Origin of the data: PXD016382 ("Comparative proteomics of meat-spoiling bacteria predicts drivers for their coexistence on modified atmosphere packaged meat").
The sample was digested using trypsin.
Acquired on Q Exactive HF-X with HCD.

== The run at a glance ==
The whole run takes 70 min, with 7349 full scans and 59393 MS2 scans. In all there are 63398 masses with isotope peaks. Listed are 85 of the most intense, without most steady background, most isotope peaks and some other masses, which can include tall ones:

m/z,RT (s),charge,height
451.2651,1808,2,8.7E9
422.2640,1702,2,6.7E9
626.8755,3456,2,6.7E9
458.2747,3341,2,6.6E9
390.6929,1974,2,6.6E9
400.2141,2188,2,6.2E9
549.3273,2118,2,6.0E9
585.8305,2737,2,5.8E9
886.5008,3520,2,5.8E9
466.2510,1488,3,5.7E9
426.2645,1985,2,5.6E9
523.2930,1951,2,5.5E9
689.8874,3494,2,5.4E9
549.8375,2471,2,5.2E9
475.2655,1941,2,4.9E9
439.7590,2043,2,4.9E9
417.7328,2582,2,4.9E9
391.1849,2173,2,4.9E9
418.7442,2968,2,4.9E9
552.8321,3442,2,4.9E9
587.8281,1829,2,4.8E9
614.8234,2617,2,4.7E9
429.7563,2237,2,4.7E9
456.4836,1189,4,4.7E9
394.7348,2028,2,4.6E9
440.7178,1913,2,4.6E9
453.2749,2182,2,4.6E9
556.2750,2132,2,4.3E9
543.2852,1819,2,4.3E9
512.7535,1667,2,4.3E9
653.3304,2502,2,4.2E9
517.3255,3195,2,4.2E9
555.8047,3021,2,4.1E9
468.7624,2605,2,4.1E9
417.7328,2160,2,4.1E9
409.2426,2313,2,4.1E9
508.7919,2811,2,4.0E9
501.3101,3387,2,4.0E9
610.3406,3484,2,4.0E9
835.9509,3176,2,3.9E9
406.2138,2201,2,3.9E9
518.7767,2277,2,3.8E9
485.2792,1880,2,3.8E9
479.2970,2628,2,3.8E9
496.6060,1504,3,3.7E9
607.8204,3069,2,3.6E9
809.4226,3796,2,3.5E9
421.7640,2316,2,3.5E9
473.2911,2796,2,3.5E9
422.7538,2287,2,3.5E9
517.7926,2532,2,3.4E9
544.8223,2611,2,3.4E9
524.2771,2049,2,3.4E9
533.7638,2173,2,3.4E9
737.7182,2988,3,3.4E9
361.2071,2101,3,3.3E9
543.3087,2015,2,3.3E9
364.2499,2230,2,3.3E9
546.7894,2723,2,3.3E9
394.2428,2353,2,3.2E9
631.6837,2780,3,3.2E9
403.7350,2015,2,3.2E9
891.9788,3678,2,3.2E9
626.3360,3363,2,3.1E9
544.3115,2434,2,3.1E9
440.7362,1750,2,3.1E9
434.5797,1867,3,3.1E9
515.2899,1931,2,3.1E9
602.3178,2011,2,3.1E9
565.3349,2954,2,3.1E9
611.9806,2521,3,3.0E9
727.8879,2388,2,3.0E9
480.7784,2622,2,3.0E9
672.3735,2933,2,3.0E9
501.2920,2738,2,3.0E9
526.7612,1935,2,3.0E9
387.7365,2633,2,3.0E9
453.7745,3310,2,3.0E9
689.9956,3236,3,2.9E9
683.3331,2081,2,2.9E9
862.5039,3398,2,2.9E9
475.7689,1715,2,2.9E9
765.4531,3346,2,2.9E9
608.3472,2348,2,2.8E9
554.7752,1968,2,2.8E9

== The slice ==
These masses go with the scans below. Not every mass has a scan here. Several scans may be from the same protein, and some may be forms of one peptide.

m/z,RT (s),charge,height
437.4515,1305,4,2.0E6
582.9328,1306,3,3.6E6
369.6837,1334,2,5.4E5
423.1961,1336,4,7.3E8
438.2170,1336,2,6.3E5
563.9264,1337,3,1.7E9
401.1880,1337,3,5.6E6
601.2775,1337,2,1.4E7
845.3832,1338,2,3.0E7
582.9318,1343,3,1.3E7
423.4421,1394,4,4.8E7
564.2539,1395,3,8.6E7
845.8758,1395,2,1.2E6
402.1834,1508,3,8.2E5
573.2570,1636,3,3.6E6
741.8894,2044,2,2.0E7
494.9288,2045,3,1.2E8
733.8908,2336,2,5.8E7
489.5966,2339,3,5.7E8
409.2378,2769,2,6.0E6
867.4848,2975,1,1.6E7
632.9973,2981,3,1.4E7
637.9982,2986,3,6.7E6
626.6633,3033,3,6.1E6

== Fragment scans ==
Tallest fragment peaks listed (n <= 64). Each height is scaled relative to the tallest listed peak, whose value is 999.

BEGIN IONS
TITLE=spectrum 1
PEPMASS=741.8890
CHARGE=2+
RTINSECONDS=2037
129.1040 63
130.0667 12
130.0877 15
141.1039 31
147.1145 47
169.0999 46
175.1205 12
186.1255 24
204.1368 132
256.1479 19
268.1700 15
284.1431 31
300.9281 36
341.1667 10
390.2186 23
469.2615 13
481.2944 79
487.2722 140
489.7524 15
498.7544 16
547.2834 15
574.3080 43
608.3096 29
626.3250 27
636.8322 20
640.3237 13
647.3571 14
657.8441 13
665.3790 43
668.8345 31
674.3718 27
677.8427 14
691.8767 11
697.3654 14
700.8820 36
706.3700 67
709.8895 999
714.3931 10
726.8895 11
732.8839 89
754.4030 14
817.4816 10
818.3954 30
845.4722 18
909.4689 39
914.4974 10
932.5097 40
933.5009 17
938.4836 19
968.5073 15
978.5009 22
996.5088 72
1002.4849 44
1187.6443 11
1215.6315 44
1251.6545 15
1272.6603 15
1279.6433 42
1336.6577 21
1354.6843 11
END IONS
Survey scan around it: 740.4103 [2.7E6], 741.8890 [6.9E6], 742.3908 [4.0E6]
Labelled peaks: 147.1145: y1 +K; 204.1368: y2 +G; 390.2186: y3 +W; 487.2722: y4 +P; 574.3080: y5 +S; 818.3954: y7 +PM[Oxidation]; 1002.4849: y9 +PS; 608.3096: y11(2+) +GR; 657.8441: y12(2+) +V; 706.3700: y13(2+) +P; 169.0999: b2 +AP; 268.1700: b3 +V; 481.2944: b5 +GR; 665.3790: b7 +PS; 909.4689: b9 +PM[Oxidation]; 996.5088: b10 +S; 498.7544: b10(2+); 547.2834: b11(2+) +P; 1279.6433: b12 +W; 640.3237: b12(2+); 1336.6577: b13 +G; 668.8345: b13(2+); 129.1040: y1-H2O; 130.0877: y1-NH3; 186.1255: y2-H2O; 469.2615: y4-H2O; 754.4030: y7-CH4SO; 938.4836: y9-CH4SO; 674.3718: y13-CH4SO(2+); 697.3654: y13-H2O(2+); 845.4722: b9-CH4SO; 932.5097: b10-CH4SO; 978.5009: b10-H2O; 489.7524: b10-H2O(2+); 1272.6603: b13-CH4SO; 141.1039: a2; 968.5073: a10; 709.8895: p-CH4SO(2+); 732.8839: p-H2O(2+); 256.1479: int(PW-CO); 284.1431: int(PW); 341.1667: int(PWG)
Top hit: APVGRPSPM[Oxidation]SPWGK (very strong, 99%)
Source protein: Large ribosomal subunit protein uL2 (rplB, A0A9Q3SXY1)

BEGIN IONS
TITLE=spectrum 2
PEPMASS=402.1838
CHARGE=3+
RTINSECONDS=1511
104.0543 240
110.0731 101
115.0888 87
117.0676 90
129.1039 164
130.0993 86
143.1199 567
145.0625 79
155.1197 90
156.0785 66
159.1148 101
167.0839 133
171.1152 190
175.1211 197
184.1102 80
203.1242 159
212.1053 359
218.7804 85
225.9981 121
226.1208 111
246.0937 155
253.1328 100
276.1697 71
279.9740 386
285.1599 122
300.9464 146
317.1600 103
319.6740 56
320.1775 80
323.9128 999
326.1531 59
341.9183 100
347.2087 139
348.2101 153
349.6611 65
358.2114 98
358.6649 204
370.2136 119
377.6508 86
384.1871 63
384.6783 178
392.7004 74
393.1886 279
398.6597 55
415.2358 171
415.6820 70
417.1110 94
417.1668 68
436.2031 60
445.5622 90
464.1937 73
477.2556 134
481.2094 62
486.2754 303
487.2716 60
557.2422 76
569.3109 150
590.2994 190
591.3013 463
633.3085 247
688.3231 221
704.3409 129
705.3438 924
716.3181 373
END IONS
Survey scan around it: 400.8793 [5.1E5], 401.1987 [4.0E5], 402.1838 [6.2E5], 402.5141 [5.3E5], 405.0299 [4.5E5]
Labelled peaks: 156.0785: y1 +H; 253.1328: y2 +P; 716.3181: y6; 358.6649: y6(2+); 415.6820: y7(2+) +N; 481.2094: y8(2+) +M; 145.0625: b2 +GS; 349.6611: y6-H2O(2+); 226.1208: b3-H2O; 117.0676: a2; 104.0543: immonium M; 110.0731: immonium H
Top hit: GSVMNPNDHPH (moderate, 75%)
Source protein: Large ribosomal subunit protein uL2 (rplB, A0A9Q3SXY1), if the peptide is right

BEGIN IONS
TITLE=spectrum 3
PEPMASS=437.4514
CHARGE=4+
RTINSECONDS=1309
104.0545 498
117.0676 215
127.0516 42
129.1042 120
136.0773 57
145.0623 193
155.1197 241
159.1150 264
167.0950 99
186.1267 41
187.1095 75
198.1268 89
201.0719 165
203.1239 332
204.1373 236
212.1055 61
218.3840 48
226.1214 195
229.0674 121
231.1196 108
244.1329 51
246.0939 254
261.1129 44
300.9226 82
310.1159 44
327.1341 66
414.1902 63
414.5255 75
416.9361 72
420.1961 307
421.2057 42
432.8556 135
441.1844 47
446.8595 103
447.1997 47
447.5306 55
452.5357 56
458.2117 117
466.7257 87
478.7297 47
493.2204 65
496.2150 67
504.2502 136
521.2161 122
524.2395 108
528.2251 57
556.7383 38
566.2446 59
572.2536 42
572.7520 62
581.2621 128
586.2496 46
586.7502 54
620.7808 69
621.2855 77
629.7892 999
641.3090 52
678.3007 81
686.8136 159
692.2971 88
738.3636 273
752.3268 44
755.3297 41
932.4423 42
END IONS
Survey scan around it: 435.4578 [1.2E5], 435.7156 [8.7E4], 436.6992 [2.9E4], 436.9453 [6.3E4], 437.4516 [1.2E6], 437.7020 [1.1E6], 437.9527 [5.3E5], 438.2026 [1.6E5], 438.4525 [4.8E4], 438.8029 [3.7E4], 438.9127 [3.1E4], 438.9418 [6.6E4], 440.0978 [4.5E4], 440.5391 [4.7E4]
Labelled peaks: 204.1373: y2 +GK; 167.0950: y3(2+) +E; 504.2502: y6 +GGG; 641.3090: y7 +H; 738.3636: y8 +P; 932.4423: y9 +H[Carbamidomethyl]; 466.7257: y9(2+); 524.2395: y10(2+) +D; 581.2621: y11(2+) +N; 629.7892: y12(2+) +P; 420.1961: y12(3+); 686.8136: y13(2+) +N; 458.2117: y13(3+); 752.3268: y14(2+) +M; 145.0623: b2 +GS; 244.1329: b3 +V; 129.1042: y1-H2O; 186.1267: y2-H2O; 187.1095: y2-NH3; 572.2536: y11-H2O(2+); 572.7520: y11-NH3(2+); 620.7808: y12-H2O(2+); 621.2855: y12-NH3(2+); 678.3007: y13-NH3(2+); 127.0516: b2-H2O; 226.1214: b3-H2O; 496.2150: b9-H2O(2+); 117.0676: a2; 203.1239: int(VM-CO); 212.1055: int(NP); 231.1196: int(VM); 246.0939: int(MN); 327.1341: int(PND); 521.2161: int(PNDH[Carbamidomethyl]); 755.3297: int(PNDH[Carbamidomethyl]PH); 104.0545: immonium M
Top hit: GSVMNPNDH[Carbamidomethyl]PHGGGEGK (strong, 90%)
Source protein: Large ribosomal subunit protein uL2 (rplB, A0A9Q3SXY1)

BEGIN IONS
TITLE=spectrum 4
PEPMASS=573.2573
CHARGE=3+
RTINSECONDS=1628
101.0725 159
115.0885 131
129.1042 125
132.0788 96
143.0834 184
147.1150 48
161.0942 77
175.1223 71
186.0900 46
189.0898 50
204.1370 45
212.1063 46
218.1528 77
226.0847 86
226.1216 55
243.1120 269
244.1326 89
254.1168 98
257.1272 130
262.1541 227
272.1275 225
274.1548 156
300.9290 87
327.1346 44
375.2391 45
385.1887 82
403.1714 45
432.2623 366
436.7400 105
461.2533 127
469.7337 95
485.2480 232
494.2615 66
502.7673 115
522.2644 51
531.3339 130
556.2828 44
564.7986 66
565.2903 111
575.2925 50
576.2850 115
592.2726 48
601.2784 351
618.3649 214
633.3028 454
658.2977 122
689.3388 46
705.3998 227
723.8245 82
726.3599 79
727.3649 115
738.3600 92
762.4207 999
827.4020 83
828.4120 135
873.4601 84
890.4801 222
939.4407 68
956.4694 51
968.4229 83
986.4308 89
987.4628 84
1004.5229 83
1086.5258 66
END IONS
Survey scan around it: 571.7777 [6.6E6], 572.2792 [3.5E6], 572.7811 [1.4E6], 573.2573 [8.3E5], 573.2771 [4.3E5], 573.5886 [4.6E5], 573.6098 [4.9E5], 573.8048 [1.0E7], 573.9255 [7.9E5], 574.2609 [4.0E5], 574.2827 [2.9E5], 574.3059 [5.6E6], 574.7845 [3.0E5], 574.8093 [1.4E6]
Labelled peaks: 147.1150: y1 +K; 204.1370: y2 +G; 738.3600: y8; 601.2784: y12(2+); 658.2977: y13(2+) +N; 723.8245: y14(2+) +M; 272.1275: b3 +GS[Formyl]V; 403.1714: b4 +M; 129.1042: y1-H2O; 592.2726: y12-H2O(2+); 254.1168: b3-H2O; 244.1326: a3
Top hit: GS[Formyl]VMNPNDHPHGGGEGK (very weak, 25%); [Formyl]-GSVMNPNDHPHGGGEGK (very weak, 15%)
Source protein: Large ribosomal subunit protein uL2 (rplB, A0A9Q3SXY1), if the peptide is right

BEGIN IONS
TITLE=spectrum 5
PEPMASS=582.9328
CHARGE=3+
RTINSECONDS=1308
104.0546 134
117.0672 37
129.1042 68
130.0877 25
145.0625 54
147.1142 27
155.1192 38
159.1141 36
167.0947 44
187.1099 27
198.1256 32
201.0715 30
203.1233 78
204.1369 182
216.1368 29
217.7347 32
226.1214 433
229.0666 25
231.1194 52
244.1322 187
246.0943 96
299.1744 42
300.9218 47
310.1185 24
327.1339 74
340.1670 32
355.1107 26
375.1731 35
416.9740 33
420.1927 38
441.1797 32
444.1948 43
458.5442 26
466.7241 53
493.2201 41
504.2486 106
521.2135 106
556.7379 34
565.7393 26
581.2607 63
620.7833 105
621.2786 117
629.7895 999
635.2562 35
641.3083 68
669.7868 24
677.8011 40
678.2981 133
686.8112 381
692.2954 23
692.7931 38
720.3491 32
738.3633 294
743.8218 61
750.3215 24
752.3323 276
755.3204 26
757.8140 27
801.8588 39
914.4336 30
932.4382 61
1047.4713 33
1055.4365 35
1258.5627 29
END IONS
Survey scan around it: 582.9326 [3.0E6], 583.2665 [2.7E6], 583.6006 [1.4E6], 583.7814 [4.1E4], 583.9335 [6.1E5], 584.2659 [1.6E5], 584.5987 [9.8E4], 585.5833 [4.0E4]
The same neutral mass as scan 3, at another charge and at about the same time. Shared peaks include scan 3's y7, y8, y9, y9(2+), y11(2+), y12(2+), y13(2+) and y14(2+).
Labelled peaks: 147.1142: y1 +K; 204.1369: y2 +G; 167.0947: y3(2+) +E; 504.2486: y6 +GGG; 641.3083: y7 +H; 738.3633: y8 +P; 932.4382: y9 +H[Carbamidomethyl]; 466.7241: y9(2+); 1047.4713: y10 +D; 581.2607: y11(2+) +N; 1258.5627: y12 +P; 629.7895: y12(2+); 686.8112: y13(2+) +N; 752.3323: y14(2+) +M; 801.8588: y15(2+) +V; 145.0625: b2 +GS; 244.1322: b3 +V; 375.1731: b4 +M; 129.1042: y1-H2O; 130.0877: y1-NH3; 187.1099: y2-NH3; 720.3491: y8-H2O; 914.4336: y9-H2O; 620.7833: y12-H2O(2+); 621.2786: y12-NH3(2+); 677.8011: y13-H2O(2+); 678.2981: y13-NH3(2+); 743.8218: y14-NH3(2+); 226.1214: b3-H2O; 117.0672: a2; 216.1368: a3; 203.1233: int(VM-CO); 231.1194: int(VM); 246.0943: int(MN); 310.1185: int(DH[Carbamidomethyl]); 327.1339: int(PND); 441.1797: int(NPND); 521.2135: int(PNDH[Carbamidomethyl]); 104.0546: immonium M
Top hit: GSVMNPNDH[Carbamidomethyl]PHGGGEGK (strong, 90%)
Source protein: Large ribosomal subunit protein uL2 (rplB, A0A9Q3SXY1)

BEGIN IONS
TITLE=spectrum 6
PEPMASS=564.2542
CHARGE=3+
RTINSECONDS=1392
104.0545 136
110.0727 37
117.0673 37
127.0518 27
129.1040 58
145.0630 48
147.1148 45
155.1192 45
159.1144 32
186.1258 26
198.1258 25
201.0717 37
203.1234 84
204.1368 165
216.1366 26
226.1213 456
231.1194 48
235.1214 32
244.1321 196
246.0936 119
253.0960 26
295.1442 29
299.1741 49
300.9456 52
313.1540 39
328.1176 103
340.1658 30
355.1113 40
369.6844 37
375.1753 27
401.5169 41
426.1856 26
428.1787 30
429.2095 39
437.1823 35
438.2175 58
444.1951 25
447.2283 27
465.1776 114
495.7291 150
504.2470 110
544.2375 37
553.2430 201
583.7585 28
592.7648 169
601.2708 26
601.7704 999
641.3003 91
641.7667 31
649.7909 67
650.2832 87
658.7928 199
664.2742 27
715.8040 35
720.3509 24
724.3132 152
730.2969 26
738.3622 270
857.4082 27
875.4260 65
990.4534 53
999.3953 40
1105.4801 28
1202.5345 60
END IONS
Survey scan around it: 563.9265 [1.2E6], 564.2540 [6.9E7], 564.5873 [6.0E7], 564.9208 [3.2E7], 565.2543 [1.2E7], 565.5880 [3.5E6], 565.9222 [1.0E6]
Relative to scan 3, this peptide measures about 56.04 Da lighter. Recurring here: that scan's b2, b3, y2, y6 and y8. Moved by the same mass, divided by the ion's charge: that scan's y11(2+) to 553.2430, y12(2+) to 601.7704, y13(2+) to 658.7928, y14(2+) to 724.3132.
Labelled peaks: 147.1148: y1 +K; 204.1368: y2 +G; 447.2283: y5 +GGE; 504.2470: y6 +G; 738.3622: y8 +PH; 369.6844: y8(2+); 875.4260: y9 +H; 438.2175: y9(2+); 990.4534: y10 +D; 495.7291: y10(2+); 1105.4801: y11 +N[Deamidated]; 553.2430: y11(2+); 1202.5345: y12 +P; 601.7704: y12(2+); 658.7928: y13(2+) +N; 724.3132: y14(2+) +M; 145.0630: b2 +GS; 244.1321: b3 +V; 375.1753: b4 +M; 129.1040: y1-H2O; 186.1258: y2-H2O; 720.3509: y8-H2O; 857.4082: y9-H2O; 544.2375: y11-H2O(2+); 592.7648: y12-H2O(2+); 649.7909: y13-H2O(2+); 650.2832: y13-NH3(2+); 715.8040: y14-NH3(2+); 127.0518: b2-H2O; 226.1213: b3-H2O; 117.0673: a2; 216.1366: a3; 203.1234: int(VM-CO); 231.1194: int(VM); 235.1214: int(HP); 246.0936: int(MN); 253.0960: int(DH); 328.1176: int(PN[Deamidated]D); 465.1776: int(PN[Deamidated]DH); 104.0545: immonium M; 110.0727: immonium H
Top hit: GSVMNPN[Deamidated]DHPHGGGEGK (very strong, 99%)
Source protein: Large ribosomal subunit protein uL2 (rplB, A0A9Q3SXY1)

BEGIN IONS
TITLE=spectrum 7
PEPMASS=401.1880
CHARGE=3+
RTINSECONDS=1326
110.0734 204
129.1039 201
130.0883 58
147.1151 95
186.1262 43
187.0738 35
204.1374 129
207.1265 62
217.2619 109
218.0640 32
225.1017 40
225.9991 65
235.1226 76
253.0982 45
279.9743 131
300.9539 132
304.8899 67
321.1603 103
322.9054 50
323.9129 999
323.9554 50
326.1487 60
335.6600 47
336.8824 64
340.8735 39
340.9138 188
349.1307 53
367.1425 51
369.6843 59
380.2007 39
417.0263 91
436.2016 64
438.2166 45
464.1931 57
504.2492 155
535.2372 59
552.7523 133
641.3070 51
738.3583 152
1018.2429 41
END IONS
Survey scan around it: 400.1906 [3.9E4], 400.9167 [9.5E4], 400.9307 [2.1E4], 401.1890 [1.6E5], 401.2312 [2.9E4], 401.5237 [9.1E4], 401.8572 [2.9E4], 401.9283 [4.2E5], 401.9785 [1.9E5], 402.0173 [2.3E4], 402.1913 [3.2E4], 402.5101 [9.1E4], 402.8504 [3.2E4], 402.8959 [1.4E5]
Compared with scan 6, the neutral mass is about 489.20 Da lighter. The peaks in common include that scan's y1, y2, y6, y8, y8(2+) and y9(2+).
Labelled peaks: 147.1151: y1 +K; 204.1374: y2 +G; 504.2492: y6; 641.3070: y7 +H; 321.1603: y7(2+); 738.3583: y8 +P; 369.6843: y8(2+); 438.2166: y9(2+) +H; 552.7523: y11(2+) +ND; 464.1931: b4; 129.1039: y1-H2O; 130.0883: y1-NH3; 186.1262: y2-H2O; 436.2016: a4; 367.1425: int(NDH); 535.2372: int(PHGGGE); 110.0734: immonium H
Top hit: PNDHPHGGGEGK (very strong, 99%)
Source protein: Large ribosomal subunit protein uL2 (rplB, A0A9Q3SXY1)

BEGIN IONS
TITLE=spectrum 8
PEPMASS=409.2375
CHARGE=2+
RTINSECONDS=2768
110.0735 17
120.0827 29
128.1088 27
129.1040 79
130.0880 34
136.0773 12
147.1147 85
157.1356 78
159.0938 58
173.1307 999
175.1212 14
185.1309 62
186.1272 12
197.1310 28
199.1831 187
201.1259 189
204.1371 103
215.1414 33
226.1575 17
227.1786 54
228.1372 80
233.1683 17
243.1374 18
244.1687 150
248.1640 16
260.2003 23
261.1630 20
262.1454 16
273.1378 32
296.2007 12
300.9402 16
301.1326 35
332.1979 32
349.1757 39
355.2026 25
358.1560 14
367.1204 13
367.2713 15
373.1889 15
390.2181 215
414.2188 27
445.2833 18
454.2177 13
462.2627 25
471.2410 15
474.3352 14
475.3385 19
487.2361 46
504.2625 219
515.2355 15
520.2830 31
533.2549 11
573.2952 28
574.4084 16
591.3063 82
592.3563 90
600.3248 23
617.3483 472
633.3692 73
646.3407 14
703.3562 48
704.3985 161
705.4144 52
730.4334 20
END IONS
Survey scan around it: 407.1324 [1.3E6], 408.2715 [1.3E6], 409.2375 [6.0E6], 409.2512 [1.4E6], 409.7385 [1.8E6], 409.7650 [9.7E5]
Labelled peaks: 147.1147: y1 +K; 204.1371: y2 +G; 390.2181: y3 +W; 504.2625: y4 +N; 617.3483: y5 +I; 730.4334: y6 +L; 201.1259: b2 +SL; 129.1040: y1-H2O; 130.0880: y1-NH3; 186.1272: y2-H2O; 373.1889: y3-NH3; 487.2361: y4-NH3; 600.3248: y5-NH3; 296.2007: b3-H2O; 173.1307: a2; 199.1831: int(LI-CO); 227.1786: int(LI); 228.1372: int(IN); 273.1378: int(NW-CO); 301.1326: int(NW); 358.1560: int(NWG); 414.2188: int(INW); 471.2410: int(INWG); 159.0938: immonium W
Top hit: SLINWGK (very strong, 99%)
Source protein: Large ribosomal subunit protein uL2 (rplB, A0A9Q3SXY1)

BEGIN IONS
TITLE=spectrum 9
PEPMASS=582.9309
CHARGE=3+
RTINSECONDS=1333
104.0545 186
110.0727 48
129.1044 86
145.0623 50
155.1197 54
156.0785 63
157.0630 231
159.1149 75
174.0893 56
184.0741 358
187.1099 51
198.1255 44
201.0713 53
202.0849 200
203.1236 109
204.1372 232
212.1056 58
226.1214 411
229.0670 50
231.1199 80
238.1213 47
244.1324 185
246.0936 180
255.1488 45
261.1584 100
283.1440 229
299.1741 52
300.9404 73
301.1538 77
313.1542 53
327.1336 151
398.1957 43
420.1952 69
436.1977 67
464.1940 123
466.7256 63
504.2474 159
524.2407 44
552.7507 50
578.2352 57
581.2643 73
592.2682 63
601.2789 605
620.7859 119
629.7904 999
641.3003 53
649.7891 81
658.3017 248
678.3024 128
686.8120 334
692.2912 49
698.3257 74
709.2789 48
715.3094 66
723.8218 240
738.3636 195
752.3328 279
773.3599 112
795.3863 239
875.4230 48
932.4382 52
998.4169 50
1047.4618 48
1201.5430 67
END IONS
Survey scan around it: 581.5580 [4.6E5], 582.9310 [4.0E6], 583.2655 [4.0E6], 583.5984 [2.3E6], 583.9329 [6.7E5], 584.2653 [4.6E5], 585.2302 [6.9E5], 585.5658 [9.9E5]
Labelled peaks: 204.1372: y2 +GK; 504.2474: y6; 698.3257: y7 +H[Carbamidomethyl]; 795.3863: y8 +P; 398.1957: y8(2+); 932.4382: y9 +H; 466.7256: y9(2+); 524.2407: y10(2+) +D; 581.2643: y11(2+) +N; 629.7904: y12(2+) +P; 686.8120: y13(2+) +N; 752.3328: y14(2+) +M; 145.0623: b2 +GS; 244.1324: b3 +V; 129.1044: y1-H2O; 187.1099: y2-NH3; 620.7859: y12-H2O(2+); 678.3024: y13-NH3(2+); 226.1214: b3-H2O; 203.1236: int(VM-CO); 212.1056: int(NP); 231.1199: int(VM); 246.0936: int(MN); 327.1336: int(PND); 464.1940: int(PNDH); 104.0545: immonium M; 110.0727: immonium H
Top hit: GSVMNPNDHPH[Carbamidomethyl]GGGEGK (weak, 50%); GSVMNPNDHPHGGGEGK[Carbamidomethyl] (very weak, 15%); [Carbamidomethyl]-GSVMNPNDHPHGGGEGK (very weak, 5%)
Source protein: Large ribosomal subunit protein uL2 (rplB, A0A9Q3SXY1), if the peptide is right

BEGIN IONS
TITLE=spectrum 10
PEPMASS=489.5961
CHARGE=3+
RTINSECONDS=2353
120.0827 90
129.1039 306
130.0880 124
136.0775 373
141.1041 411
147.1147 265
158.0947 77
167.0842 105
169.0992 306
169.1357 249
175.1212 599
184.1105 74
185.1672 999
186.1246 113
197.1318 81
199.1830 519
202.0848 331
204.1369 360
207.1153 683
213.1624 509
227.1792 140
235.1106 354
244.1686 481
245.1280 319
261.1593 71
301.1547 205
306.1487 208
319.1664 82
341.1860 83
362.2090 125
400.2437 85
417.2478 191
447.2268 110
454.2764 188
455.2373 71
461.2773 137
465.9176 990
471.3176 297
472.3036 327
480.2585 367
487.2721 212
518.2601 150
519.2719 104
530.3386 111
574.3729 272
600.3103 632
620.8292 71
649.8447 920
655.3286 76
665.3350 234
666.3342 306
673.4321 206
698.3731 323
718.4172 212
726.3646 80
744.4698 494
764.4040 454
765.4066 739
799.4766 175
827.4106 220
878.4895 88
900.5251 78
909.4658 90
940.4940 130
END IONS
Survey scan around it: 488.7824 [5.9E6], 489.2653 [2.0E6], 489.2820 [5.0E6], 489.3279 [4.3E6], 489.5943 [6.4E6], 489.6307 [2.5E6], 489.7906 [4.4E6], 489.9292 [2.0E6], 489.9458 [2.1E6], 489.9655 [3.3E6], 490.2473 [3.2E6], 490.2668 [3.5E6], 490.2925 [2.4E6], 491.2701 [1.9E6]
Relative to scan 1, the neutral mass is about 16.00 Da lighter. Shared peaks include scan 1's b2, y1, y2 and y4. Shifted by that mass, divided by the ion's charge: scan 1's y11(2+) to 600.3103, y12(2+) to 649.8447, y13(2+) to 698.3731.
Labelled peaks: 147.1147: y1 +K; 204.1369: y2 +G; 487.2721: y4 +PW; 600.3103: y11(2+); 649.8447: y12(2+) +V; 698.3731: y13(2+) +P; 465.9176: y13(3+); 169.0992: b2 +AP; 129.1039: y1-H2O; 130.0880: y1-NH3; 186.1246: y2-H2O; 141.1041: a2
Top hit: APVGRPSPMSPWGK (strong, 90%)
Source protein: Large ribosomal subunit protein uL2 (rplB, A0A9Q3SXY1)
Likely interfering peptide: VIVFAQGDK/2 at m/z 488.78, with 213.1624: b2; 319.1664: y3; 447.2268: y4; 518.2601: y5; 530.3386: b5; 665.3350: y6; 764.4040: y7

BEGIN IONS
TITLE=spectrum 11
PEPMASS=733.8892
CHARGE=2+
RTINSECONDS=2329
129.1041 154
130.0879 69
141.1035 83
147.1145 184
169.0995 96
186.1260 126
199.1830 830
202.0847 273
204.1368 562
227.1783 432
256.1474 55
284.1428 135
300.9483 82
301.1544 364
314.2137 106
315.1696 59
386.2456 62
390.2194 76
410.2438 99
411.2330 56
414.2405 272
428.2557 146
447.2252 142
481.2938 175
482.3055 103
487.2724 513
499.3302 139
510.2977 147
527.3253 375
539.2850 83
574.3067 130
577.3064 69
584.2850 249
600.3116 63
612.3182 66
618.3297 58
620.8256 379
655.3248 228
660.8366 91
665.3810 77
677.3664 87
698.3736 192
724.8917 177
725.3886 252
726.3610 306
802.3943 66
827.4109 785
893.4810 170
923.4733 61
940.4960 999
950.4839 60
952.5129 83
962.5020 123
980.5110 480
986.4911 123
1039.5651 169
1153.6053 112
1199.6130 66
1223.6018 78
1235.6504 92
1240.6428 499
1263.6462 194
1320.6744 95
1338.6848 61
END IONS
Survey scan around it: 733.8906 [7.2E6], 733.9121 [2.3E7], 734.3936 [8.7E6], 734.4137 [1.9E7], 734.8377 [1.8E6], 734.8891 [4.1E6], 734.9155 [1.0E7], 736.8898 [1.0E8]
The same neutral mass as scan 10, at another charge and at about the same time. Recurring here: scan 10's b2, y1, y2, y4, y11(2+) and y13(2+).
Labelled peaks: 147.1145: y1 +K; 204.1368: y2 +G; 390.2194: y3 +W; 487.2724: y4 +P; 574.3067: y5 +S; 802.3943: y7 +PM; 986.4911: y9 +PS; 1199.6130: y11 +GR; 600.3116: y11(2+); 698.3736: y13(2+) +PV; 169.0995: b2 +AP; 481.2938: b5 +VGR; 665.3810: b7 +PS; 893.4810: b9 +PM; 980.5110: b10 +S; 539.2850: b11(2+) +P; 1263.6462: b12 +W; 1320.6744: b13 +G; 660.8366: b13(2+); 129.1041: y1-H2O; 130.0879: y1-NH3; 186.1260: y2-H2O; 962.5020: b10-H2O; 141.1035: a2; 952.5129: a10; 1235.6504: a12; 724.8917: p-H2O(2+); 725.3886: p-H2O(2+) 13C
Top hit: APVGRPSPMSPWGK (very strong, 99%)
Source protein: Large ribosomal subunit protein uL2 (rplB, A0A9Q3SXY1)
Likely interfering peptide: LISNVITAAHNEGK/2 at m/z 733.91, with 227.1783: b2; 314.2137: b3; 428.2557: b4; 447.2252: y4; 527.3253: b5; 584.2850: y5; 655.3248: y6; 726.3610: y7; 827.4109: y8; 940.4960: y9; 1039.5651: y10; 1153.6053: y11; 1240.6428: y12

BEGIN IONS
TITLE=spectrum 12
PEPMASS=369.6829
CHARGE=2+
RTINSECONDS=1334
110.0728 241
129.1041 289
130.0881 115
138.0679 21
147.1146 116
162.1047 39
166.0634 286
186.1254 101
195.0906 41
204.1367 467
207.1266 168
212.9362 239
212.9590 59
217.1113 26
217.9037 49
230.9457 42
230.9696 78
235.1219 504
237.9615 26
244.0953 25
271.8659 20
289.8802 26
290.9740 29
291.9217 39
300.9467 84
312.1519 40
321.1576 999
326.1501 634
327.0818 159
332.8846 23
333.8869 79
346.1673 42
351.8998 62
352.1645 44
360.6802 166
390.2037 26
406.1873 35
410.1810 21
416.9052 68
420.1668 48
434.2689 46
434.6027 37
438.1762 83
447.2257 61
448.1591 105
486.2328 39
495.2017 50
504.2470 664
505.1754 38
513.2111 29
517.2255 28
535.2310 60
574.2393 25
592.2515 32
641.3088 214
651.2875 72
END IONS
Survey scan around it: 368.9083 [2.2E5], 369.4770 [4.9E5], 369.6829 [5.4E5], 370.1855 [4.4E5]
Relative to scan 7, the neutral mass is about 463.19 Da lighter. Recurring here: scan 7's y1, y2, y6, y7 and y7(2+).
Labelled peaks: 147.1146: y1 +K; 204.1367: y2 +G; 390.2037: y4 +GE; 447.2257: y5 +G; 504.2470: y6 +G; 641.3088: y7 +H; 321.1576: y7(2+); 235.1219: b2 +PH; 406.1873: b5 +GGG; 535.2310: b6 +E; 592.2515: b7 +G; 129.1041: y1-H2O; 130.0881: y1-NH3; 186.1254: y2-H2O; 486.2328: y6-H2O; 312.1519: y7-H2O(2+); 217.1113: b2-H2O; 517.2255: b6-H2O; 574.2393: b7-H2O; 207.1266: a2; 360.6802: p-H2O(2+); 195.0906: int(HG); 244.0953: int(GGE); 110.0728: immonium H
Top hit: PHGGGEGK (very strong, 99%)
Source protein: Large ribosomal subunit protein uL2 (rplB, A0A9Q3SXY1)

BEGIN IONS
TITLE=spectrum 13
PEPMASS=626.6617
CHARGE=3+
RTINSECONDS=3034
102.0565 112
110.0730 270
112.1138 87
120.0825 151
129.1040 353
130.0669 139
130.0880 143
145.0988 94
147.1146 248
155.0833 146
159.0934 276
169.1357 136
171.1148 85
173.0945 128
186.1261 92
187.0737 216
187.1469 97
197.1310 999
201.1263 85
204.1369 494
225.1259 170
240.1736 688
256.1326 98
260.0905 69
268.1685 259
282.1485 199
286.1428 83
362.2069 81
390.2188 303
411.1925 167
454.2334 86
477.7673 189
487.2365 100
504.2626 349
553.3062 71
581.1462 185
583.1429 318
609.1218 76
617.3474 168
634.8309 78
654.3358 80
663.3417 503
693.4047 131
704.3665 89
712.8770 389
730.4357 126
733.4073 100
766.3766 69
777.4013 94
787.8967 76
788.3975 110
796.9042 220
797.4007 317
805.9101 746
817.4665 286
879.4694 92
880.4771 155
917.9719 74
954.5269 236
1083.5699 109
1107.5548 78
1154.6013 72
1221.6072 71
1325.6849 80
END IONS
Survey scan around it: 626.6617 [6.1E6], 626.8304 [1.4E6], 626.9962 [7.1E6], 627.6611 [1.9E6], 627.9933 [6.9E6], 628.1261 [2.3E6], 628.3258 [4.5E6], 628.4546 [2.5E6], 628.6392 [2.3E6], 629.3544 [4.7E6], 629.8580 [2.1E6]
Labelled peaks: 147.1146: y1 +K; 204.1369: y2 +G; 390.2188: y3 +W; 504.2626: y4 +N; 617.3474: y5 +I; 730.4357: y6 +L; 817.4665: y7 +S; 954.5269: y8 +H; 477.7673: y8(2+); 1083.5699: y9 +E; 1154.6013: y10 +A; 634.8309: y11(2+) +N; 1325.6849: y12 +G; 663.3417: y12(2+); 712.8770: y13(2+) +V; 796.9042: y15(2+) +GE[Dehydrated]; 173.0945: b2 +AT; 454.2334: b5 +IGE[Dehydrated]; 553.3062: b6 +V; 129.1040: y1-H2O; 130.0880: y1-NH3; 186.1261: y2-H2O; 487.2365: y4-NH3; 654.3358: y12-H2O(2+); 704.3665: y13-NH3(2+); 787.8967: y15-H2O(2+); 788.3975: y15-NH3(2+); 155.0833: b2-H2O; 268.1685: b3-H2O; 777.4013: b9-H2O; 145.0988: a2; 171.1148: int(IG); 201.1263: int(SL); 282.1485: int(IGE[Dehydrated]); 102.0565: immonium E; 110.0730: immonium H; 159.0934: immonium W; 797.4007: y15(2+) 13C
Top hit: ATIGE[Dehydrated]VGNAEHSLINWGK (weak, 40%); AT[Dehydrated]IGEVGNAEHSLINWGK (very weak, 30%)
Source protein: Large ribosomal subunit protein uL2 (rplB, A0A9Q3SXY1), if the peptide is right

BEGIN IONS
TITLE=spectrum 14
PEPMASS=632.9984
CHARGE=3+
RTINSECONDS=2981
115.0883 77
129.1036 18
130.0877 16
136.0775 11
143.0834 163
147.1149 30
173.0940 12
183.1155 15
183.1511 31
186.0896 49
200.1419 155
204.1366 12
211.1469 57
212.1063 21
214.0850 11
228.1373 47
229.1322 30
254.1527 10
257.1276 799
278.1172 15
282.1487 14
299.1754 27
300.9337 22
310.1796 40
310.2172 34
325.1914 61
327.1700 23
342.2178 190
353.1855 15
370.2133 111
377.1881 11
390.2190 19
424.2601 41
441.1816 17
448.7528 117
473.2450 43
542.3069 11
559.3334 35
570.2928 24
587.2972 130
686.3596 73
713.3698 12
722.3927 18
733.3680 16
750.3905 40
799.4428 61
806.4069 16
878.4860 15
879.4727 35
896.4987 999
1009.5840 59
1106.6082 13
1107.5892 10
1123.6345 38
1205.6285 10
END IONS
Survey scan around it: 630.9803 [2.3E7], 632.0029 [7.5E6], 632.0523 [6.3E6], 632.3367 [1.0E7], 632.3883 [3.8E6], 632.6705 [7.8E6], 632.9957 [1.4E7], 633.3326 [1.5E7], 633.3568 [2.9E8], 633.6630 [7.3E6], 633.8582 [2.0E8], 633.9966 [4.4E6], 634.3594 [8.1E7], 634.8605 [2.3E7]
Labelled peaks: 147.1149: y1 +K; 204.1366: y2 +G; 390.2190: y3 +W; 713.3698: y13(2+); 806.4069: y15(2+) +GE; 173.0940: b2 +AT; 129.1036: y1-H2O; 130.0877: y1-NH3; 325.1914: b4-H2O
Top hit: ATIGEVGN[Deamidated]AEHSLINWGK (weak, 40%); ATIGEVGNAEHSLIN[Deamidated]WGK (very weak, 35%)
Source protein: Large ribosomal subunit protein uL2 (rplB, A0A9Q3SXY1), if the peptide is right

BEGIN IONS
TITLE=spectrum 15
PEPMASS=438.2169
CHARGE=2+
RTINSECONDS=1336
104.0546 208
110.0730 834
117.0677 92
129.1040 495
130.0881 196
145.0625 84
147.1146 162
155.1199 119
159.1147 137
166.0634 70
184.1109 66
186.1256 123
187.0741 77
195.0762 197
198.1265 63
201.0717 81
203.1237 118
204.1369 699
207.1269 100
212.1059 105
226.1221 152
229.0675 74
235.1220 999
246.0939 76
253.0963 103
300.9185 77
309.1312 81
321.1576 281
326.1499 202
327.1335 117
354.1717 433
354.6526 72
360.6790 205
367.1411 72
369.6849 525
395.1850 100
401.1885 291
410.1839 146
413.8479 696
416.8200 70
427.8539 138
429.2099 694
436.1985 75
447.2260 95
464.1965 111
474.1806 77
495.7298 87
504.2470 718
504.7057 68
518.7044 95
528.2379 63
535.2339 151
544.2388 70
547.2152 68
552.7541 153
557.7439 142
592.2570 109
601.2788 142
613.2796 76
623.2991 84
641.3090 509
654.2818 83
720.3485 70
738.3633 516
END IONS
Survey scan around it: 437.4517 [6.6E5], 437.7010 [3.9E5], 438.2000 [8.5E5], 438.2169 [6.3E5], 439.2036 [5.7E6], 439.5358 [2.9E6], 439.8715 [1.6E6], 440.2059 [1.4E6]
Compared with scan 12, the neutral mass is about 137.07 Da heavier. The two peak together, so the shorter may have broken off the longer in the ion source. Shared peaks include scan 12's y1, y2, y5, y6, y7 and y7(2+).
Labelled peaks: 147.1146: y1 +K; 204.1369: y2 +G; 447.2260: y5 +GGE; 504.2470: y6 +G; 641.3090: y7 +H; 321.1576: y7(2+); 738.3633: y8 +P; 369.6849: y8(2+); 235.1220: b2 +HP; 129.1040: y1-H2O; 130.0881: y1-NH3; 186.1256: y2-H2O; 623.2991: y7-H2O; 720.3485: y8-H2O; 360.6790: y8-H2O(2+); 354.1717: b3-H2O; 654.2818: b7-H2O; 207.1269: a2; 429.2099: p-H2O(2+); 187.0741: int(GE); 535.2339: int(PHGGGE); 110.0730: immonium H
Top hit: HPHGGGEGK (very strong, 99%)
Source protein: Large ribosomal subunit protein uL2 (rplB, A0A9Q3SXY1)

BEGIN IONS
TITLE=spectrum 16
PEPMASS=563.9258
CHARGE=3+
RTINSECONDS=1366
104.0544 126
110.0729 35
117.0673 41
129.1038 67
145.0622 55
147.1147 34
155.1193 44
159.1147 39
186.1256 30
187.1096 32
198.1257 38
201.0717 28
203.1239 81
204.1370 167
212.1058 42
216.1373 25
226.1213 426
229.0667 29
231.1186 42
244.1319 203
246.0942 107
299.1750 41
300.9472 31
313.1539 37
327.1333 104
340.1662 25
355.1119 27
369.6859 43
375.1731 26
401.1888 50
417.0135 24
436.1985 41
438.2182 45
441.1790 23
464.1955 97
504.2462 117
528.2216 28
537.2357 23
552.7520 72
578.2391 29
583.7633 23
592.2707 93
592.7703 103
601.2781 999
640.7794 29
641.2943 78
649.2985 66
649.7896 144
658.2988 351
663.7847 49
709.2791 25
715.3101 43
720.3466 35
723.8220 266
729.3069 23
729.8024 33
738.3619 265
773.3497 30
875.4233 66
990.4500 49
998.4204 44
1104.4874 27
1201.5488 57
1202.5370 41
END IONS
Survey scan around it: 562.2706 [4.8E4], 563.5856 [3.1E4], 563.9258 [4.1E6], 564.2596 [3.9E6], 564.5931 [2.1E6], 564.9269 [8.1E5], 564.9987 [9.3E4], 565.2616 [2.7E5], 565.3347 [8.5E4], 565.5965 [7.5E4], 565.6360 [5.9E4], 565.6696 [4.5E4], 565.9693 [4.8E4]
Compared with scan 6, the neutral mass is about 0.99 Da lighter. Recurring here: that scan's y1, y2, y6, y8, y8(2+), y9, y9(2+) and y10. Shifted by that mass, divided by the ion's charge: that scan's y11 to 1104.4874, y11(2+) to 552.7520, y12 to 1201.5488, y12(2+) to 601.2781, y13(2+) to 658.2988.
Labelled peaks: 147.1147: y1 +K; 204.1370: y2 +G; 504.2462: y6; 738.3619: y8 +PH; 369.6859: y8(2+); 875.4233: y9 +H; 438.2182: y9(2+); 990.4500: y10 +D; 1104.4874: y11 +N; 552.7520: y11(2+); 1201.5488: y12 +P; 601.2781: y12(2+); 658.2988: y13(2+) +N; 723.8220: y14(2+) +M; 773.3497: y15(2+) +V; 145.0622: b2 +GS; 244.1319: b3 +V; 375.1731: b4 +M; 129.1038: y1-H2O; 186.1256: y2-H2O; 187.1096: y2-NH3; 720.3466: y8-H2O; 592.2707: y12-H2O(2+); 592.7703: y12-NH3(2+); 649.2985: y13-H2O(2+); 649.7896: y13-NH3(2+); 715.3101: y14-NH3(2+); 226.1213: b3-H2O; 117.0673: a2; 216.1373: a3; 203.1239: int(VM-CO); 212.1058: int(NP); 231.1186: int(VM); 246.0942: int(MN); 327.1333: int(PND); 441.1790: int(NPND); 464.1955: int(PNDH); 104.0544: immonium M; 110.0729: immonium H
Top hit: GSVMNPNDHPHGGGEGK (very strong, 99%)
Source protein: Large ribosomal subunit protein uL2 (rplB, A0A9Q3SXY1)

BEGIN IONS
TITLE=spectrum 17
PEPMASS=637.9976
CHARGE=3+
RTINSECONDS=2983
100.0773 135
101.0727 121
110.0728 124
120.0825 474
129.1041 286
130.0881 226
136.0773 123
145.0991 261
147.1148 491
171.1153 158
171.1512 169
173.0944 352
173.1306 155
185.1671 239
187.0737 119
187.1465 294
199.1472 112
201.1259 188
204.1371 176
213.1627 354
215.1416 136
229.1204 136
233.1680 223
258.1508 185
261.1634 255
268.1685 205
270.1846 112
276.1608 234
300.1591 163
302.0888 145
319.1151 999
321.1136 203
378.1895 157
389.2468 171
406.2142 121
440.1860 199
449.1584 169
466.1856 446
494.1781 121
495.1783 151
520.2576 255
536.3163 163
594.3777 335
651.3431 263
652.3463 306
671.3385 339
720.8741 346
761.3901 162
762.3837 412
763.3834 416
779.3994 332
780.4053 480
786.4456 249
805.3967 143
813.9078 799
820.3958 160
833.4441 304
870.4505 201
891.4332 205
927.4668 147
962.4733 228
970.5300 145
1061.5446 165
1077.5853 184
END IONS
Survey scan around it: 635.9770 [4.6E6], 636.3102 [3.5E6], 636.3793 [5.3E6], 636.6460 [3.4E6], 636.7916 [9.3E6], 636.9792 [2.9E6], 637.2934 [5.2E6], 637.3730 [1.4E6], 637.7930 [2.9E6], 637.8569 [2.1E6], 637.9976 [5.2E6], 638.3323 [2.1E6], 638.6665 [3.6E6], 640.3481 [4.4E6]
Labelled peaks: 147.1148: y1 +K; 204.1371: y2 +G; 406.2142: y3 +W[Oxidation]; 520.2576: y4 +N; 970.5300: y8; 671.3385: y12(2+); 720.8741: y13(2+) +V; 813.9078: y15(2+) +GE; 870.4505: y16(2+) +I; 173.0944: b2 +AT; 129.1041: y1-H2O; 130.0881: y1-NH3; 805.3967: y15-NH3(2+); 268.1685: b3-H2O; 145.0991: a2; 300.1591: int(IGE); 110.0728: immonium H
Top hit: ATIGEVGNAEHSLINW[Oxidation]GK (strong, 90%)
Source protein: Large ribosomal subunit protein uL2 (rplB, A0A9Q3SXY1)

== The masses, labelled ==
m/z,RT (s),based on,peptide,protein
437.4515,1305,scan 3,GSVMNPNDH[Carbamidomethyl]PHGGGEGK,rplB
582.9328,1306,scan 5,GSVMNPNDH[Carbamidomethyl]PHGGGEGK,rplB
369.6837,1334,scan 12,PHGGGEGK,rplB
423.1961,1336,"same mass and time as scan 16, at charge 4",GSVMNPNDHPHGGGEGK,rplB
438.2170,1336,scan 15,HPHGGGEGK,rplB
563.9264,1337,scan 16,GSVMNPNDHPHGGGEGK,rplB
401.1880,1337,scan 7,PNDHPHGGGEGK,rplB
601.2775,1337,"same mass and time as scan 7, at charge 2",PNDHPHGGGEGK,rplB
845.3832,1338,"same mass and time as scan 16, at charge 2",GSVMNPNDHPHGGGEGK,rplB
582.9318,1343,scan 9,GSVMNPNDHPH[Carbamidomethyl]GGGEGK (only a guess),"rplB, if the peptide is right"
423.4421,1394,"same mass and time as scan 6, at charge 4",GSVMNPN[Deamidated]DHPHGGGEGK,rplB
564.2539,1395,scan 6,GSVMNPN[Deamidated]DHPHGGGEGK,rplB
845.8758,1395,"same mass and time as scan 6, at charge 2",GSVMNPN[Deamidated]DHPHGGGEGK,rplB
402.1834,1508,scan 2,GSVMNPNDHPH (uncertain),"rplB, if the peptide is right"
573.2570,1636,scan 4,GS[Formyl]VMNPNDHPHGGGEGK (only a guess),"rplB, if the peptide is right"
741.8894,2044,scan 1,APVGRPSPM[Oxidation]SPWGK,rplB
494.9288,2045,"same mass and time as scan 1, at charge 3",APVGRPSPM[Oxidation]SPWGK,rplB
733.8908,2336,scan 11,APVGRPSPMSPWGK,rplB
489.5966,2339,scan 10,APVGRPSPMSPWGK,rplB
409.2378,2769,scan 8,SLINWGK,rplB
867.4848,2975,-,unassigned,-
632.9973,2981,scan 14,ATIGEVGN[Deamidated]AEHSLINWGK (only a guess),"rplB, if the peptide is right"
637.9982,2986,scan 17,ATIGEVGNAEHSLINW[Oxidation]GK,rplB
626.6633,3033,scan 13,ATIGE[Dehydrated]VGNAEHSLINWGK (only a guess),"rplB, if the peptide is right"

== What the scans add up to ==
- Scans 1, 3, 5, 6, 7, 8, 10, 11, 12, 15, 16 and 17: 7 peptides of Large ribosomal subunit protein uL2 (rplB, A0A9Q3SXY1). These scans cover residues 190-207 and 222-252 of its 277 residues. Scans 2, 4, 9, 13 and 14 may belong here too.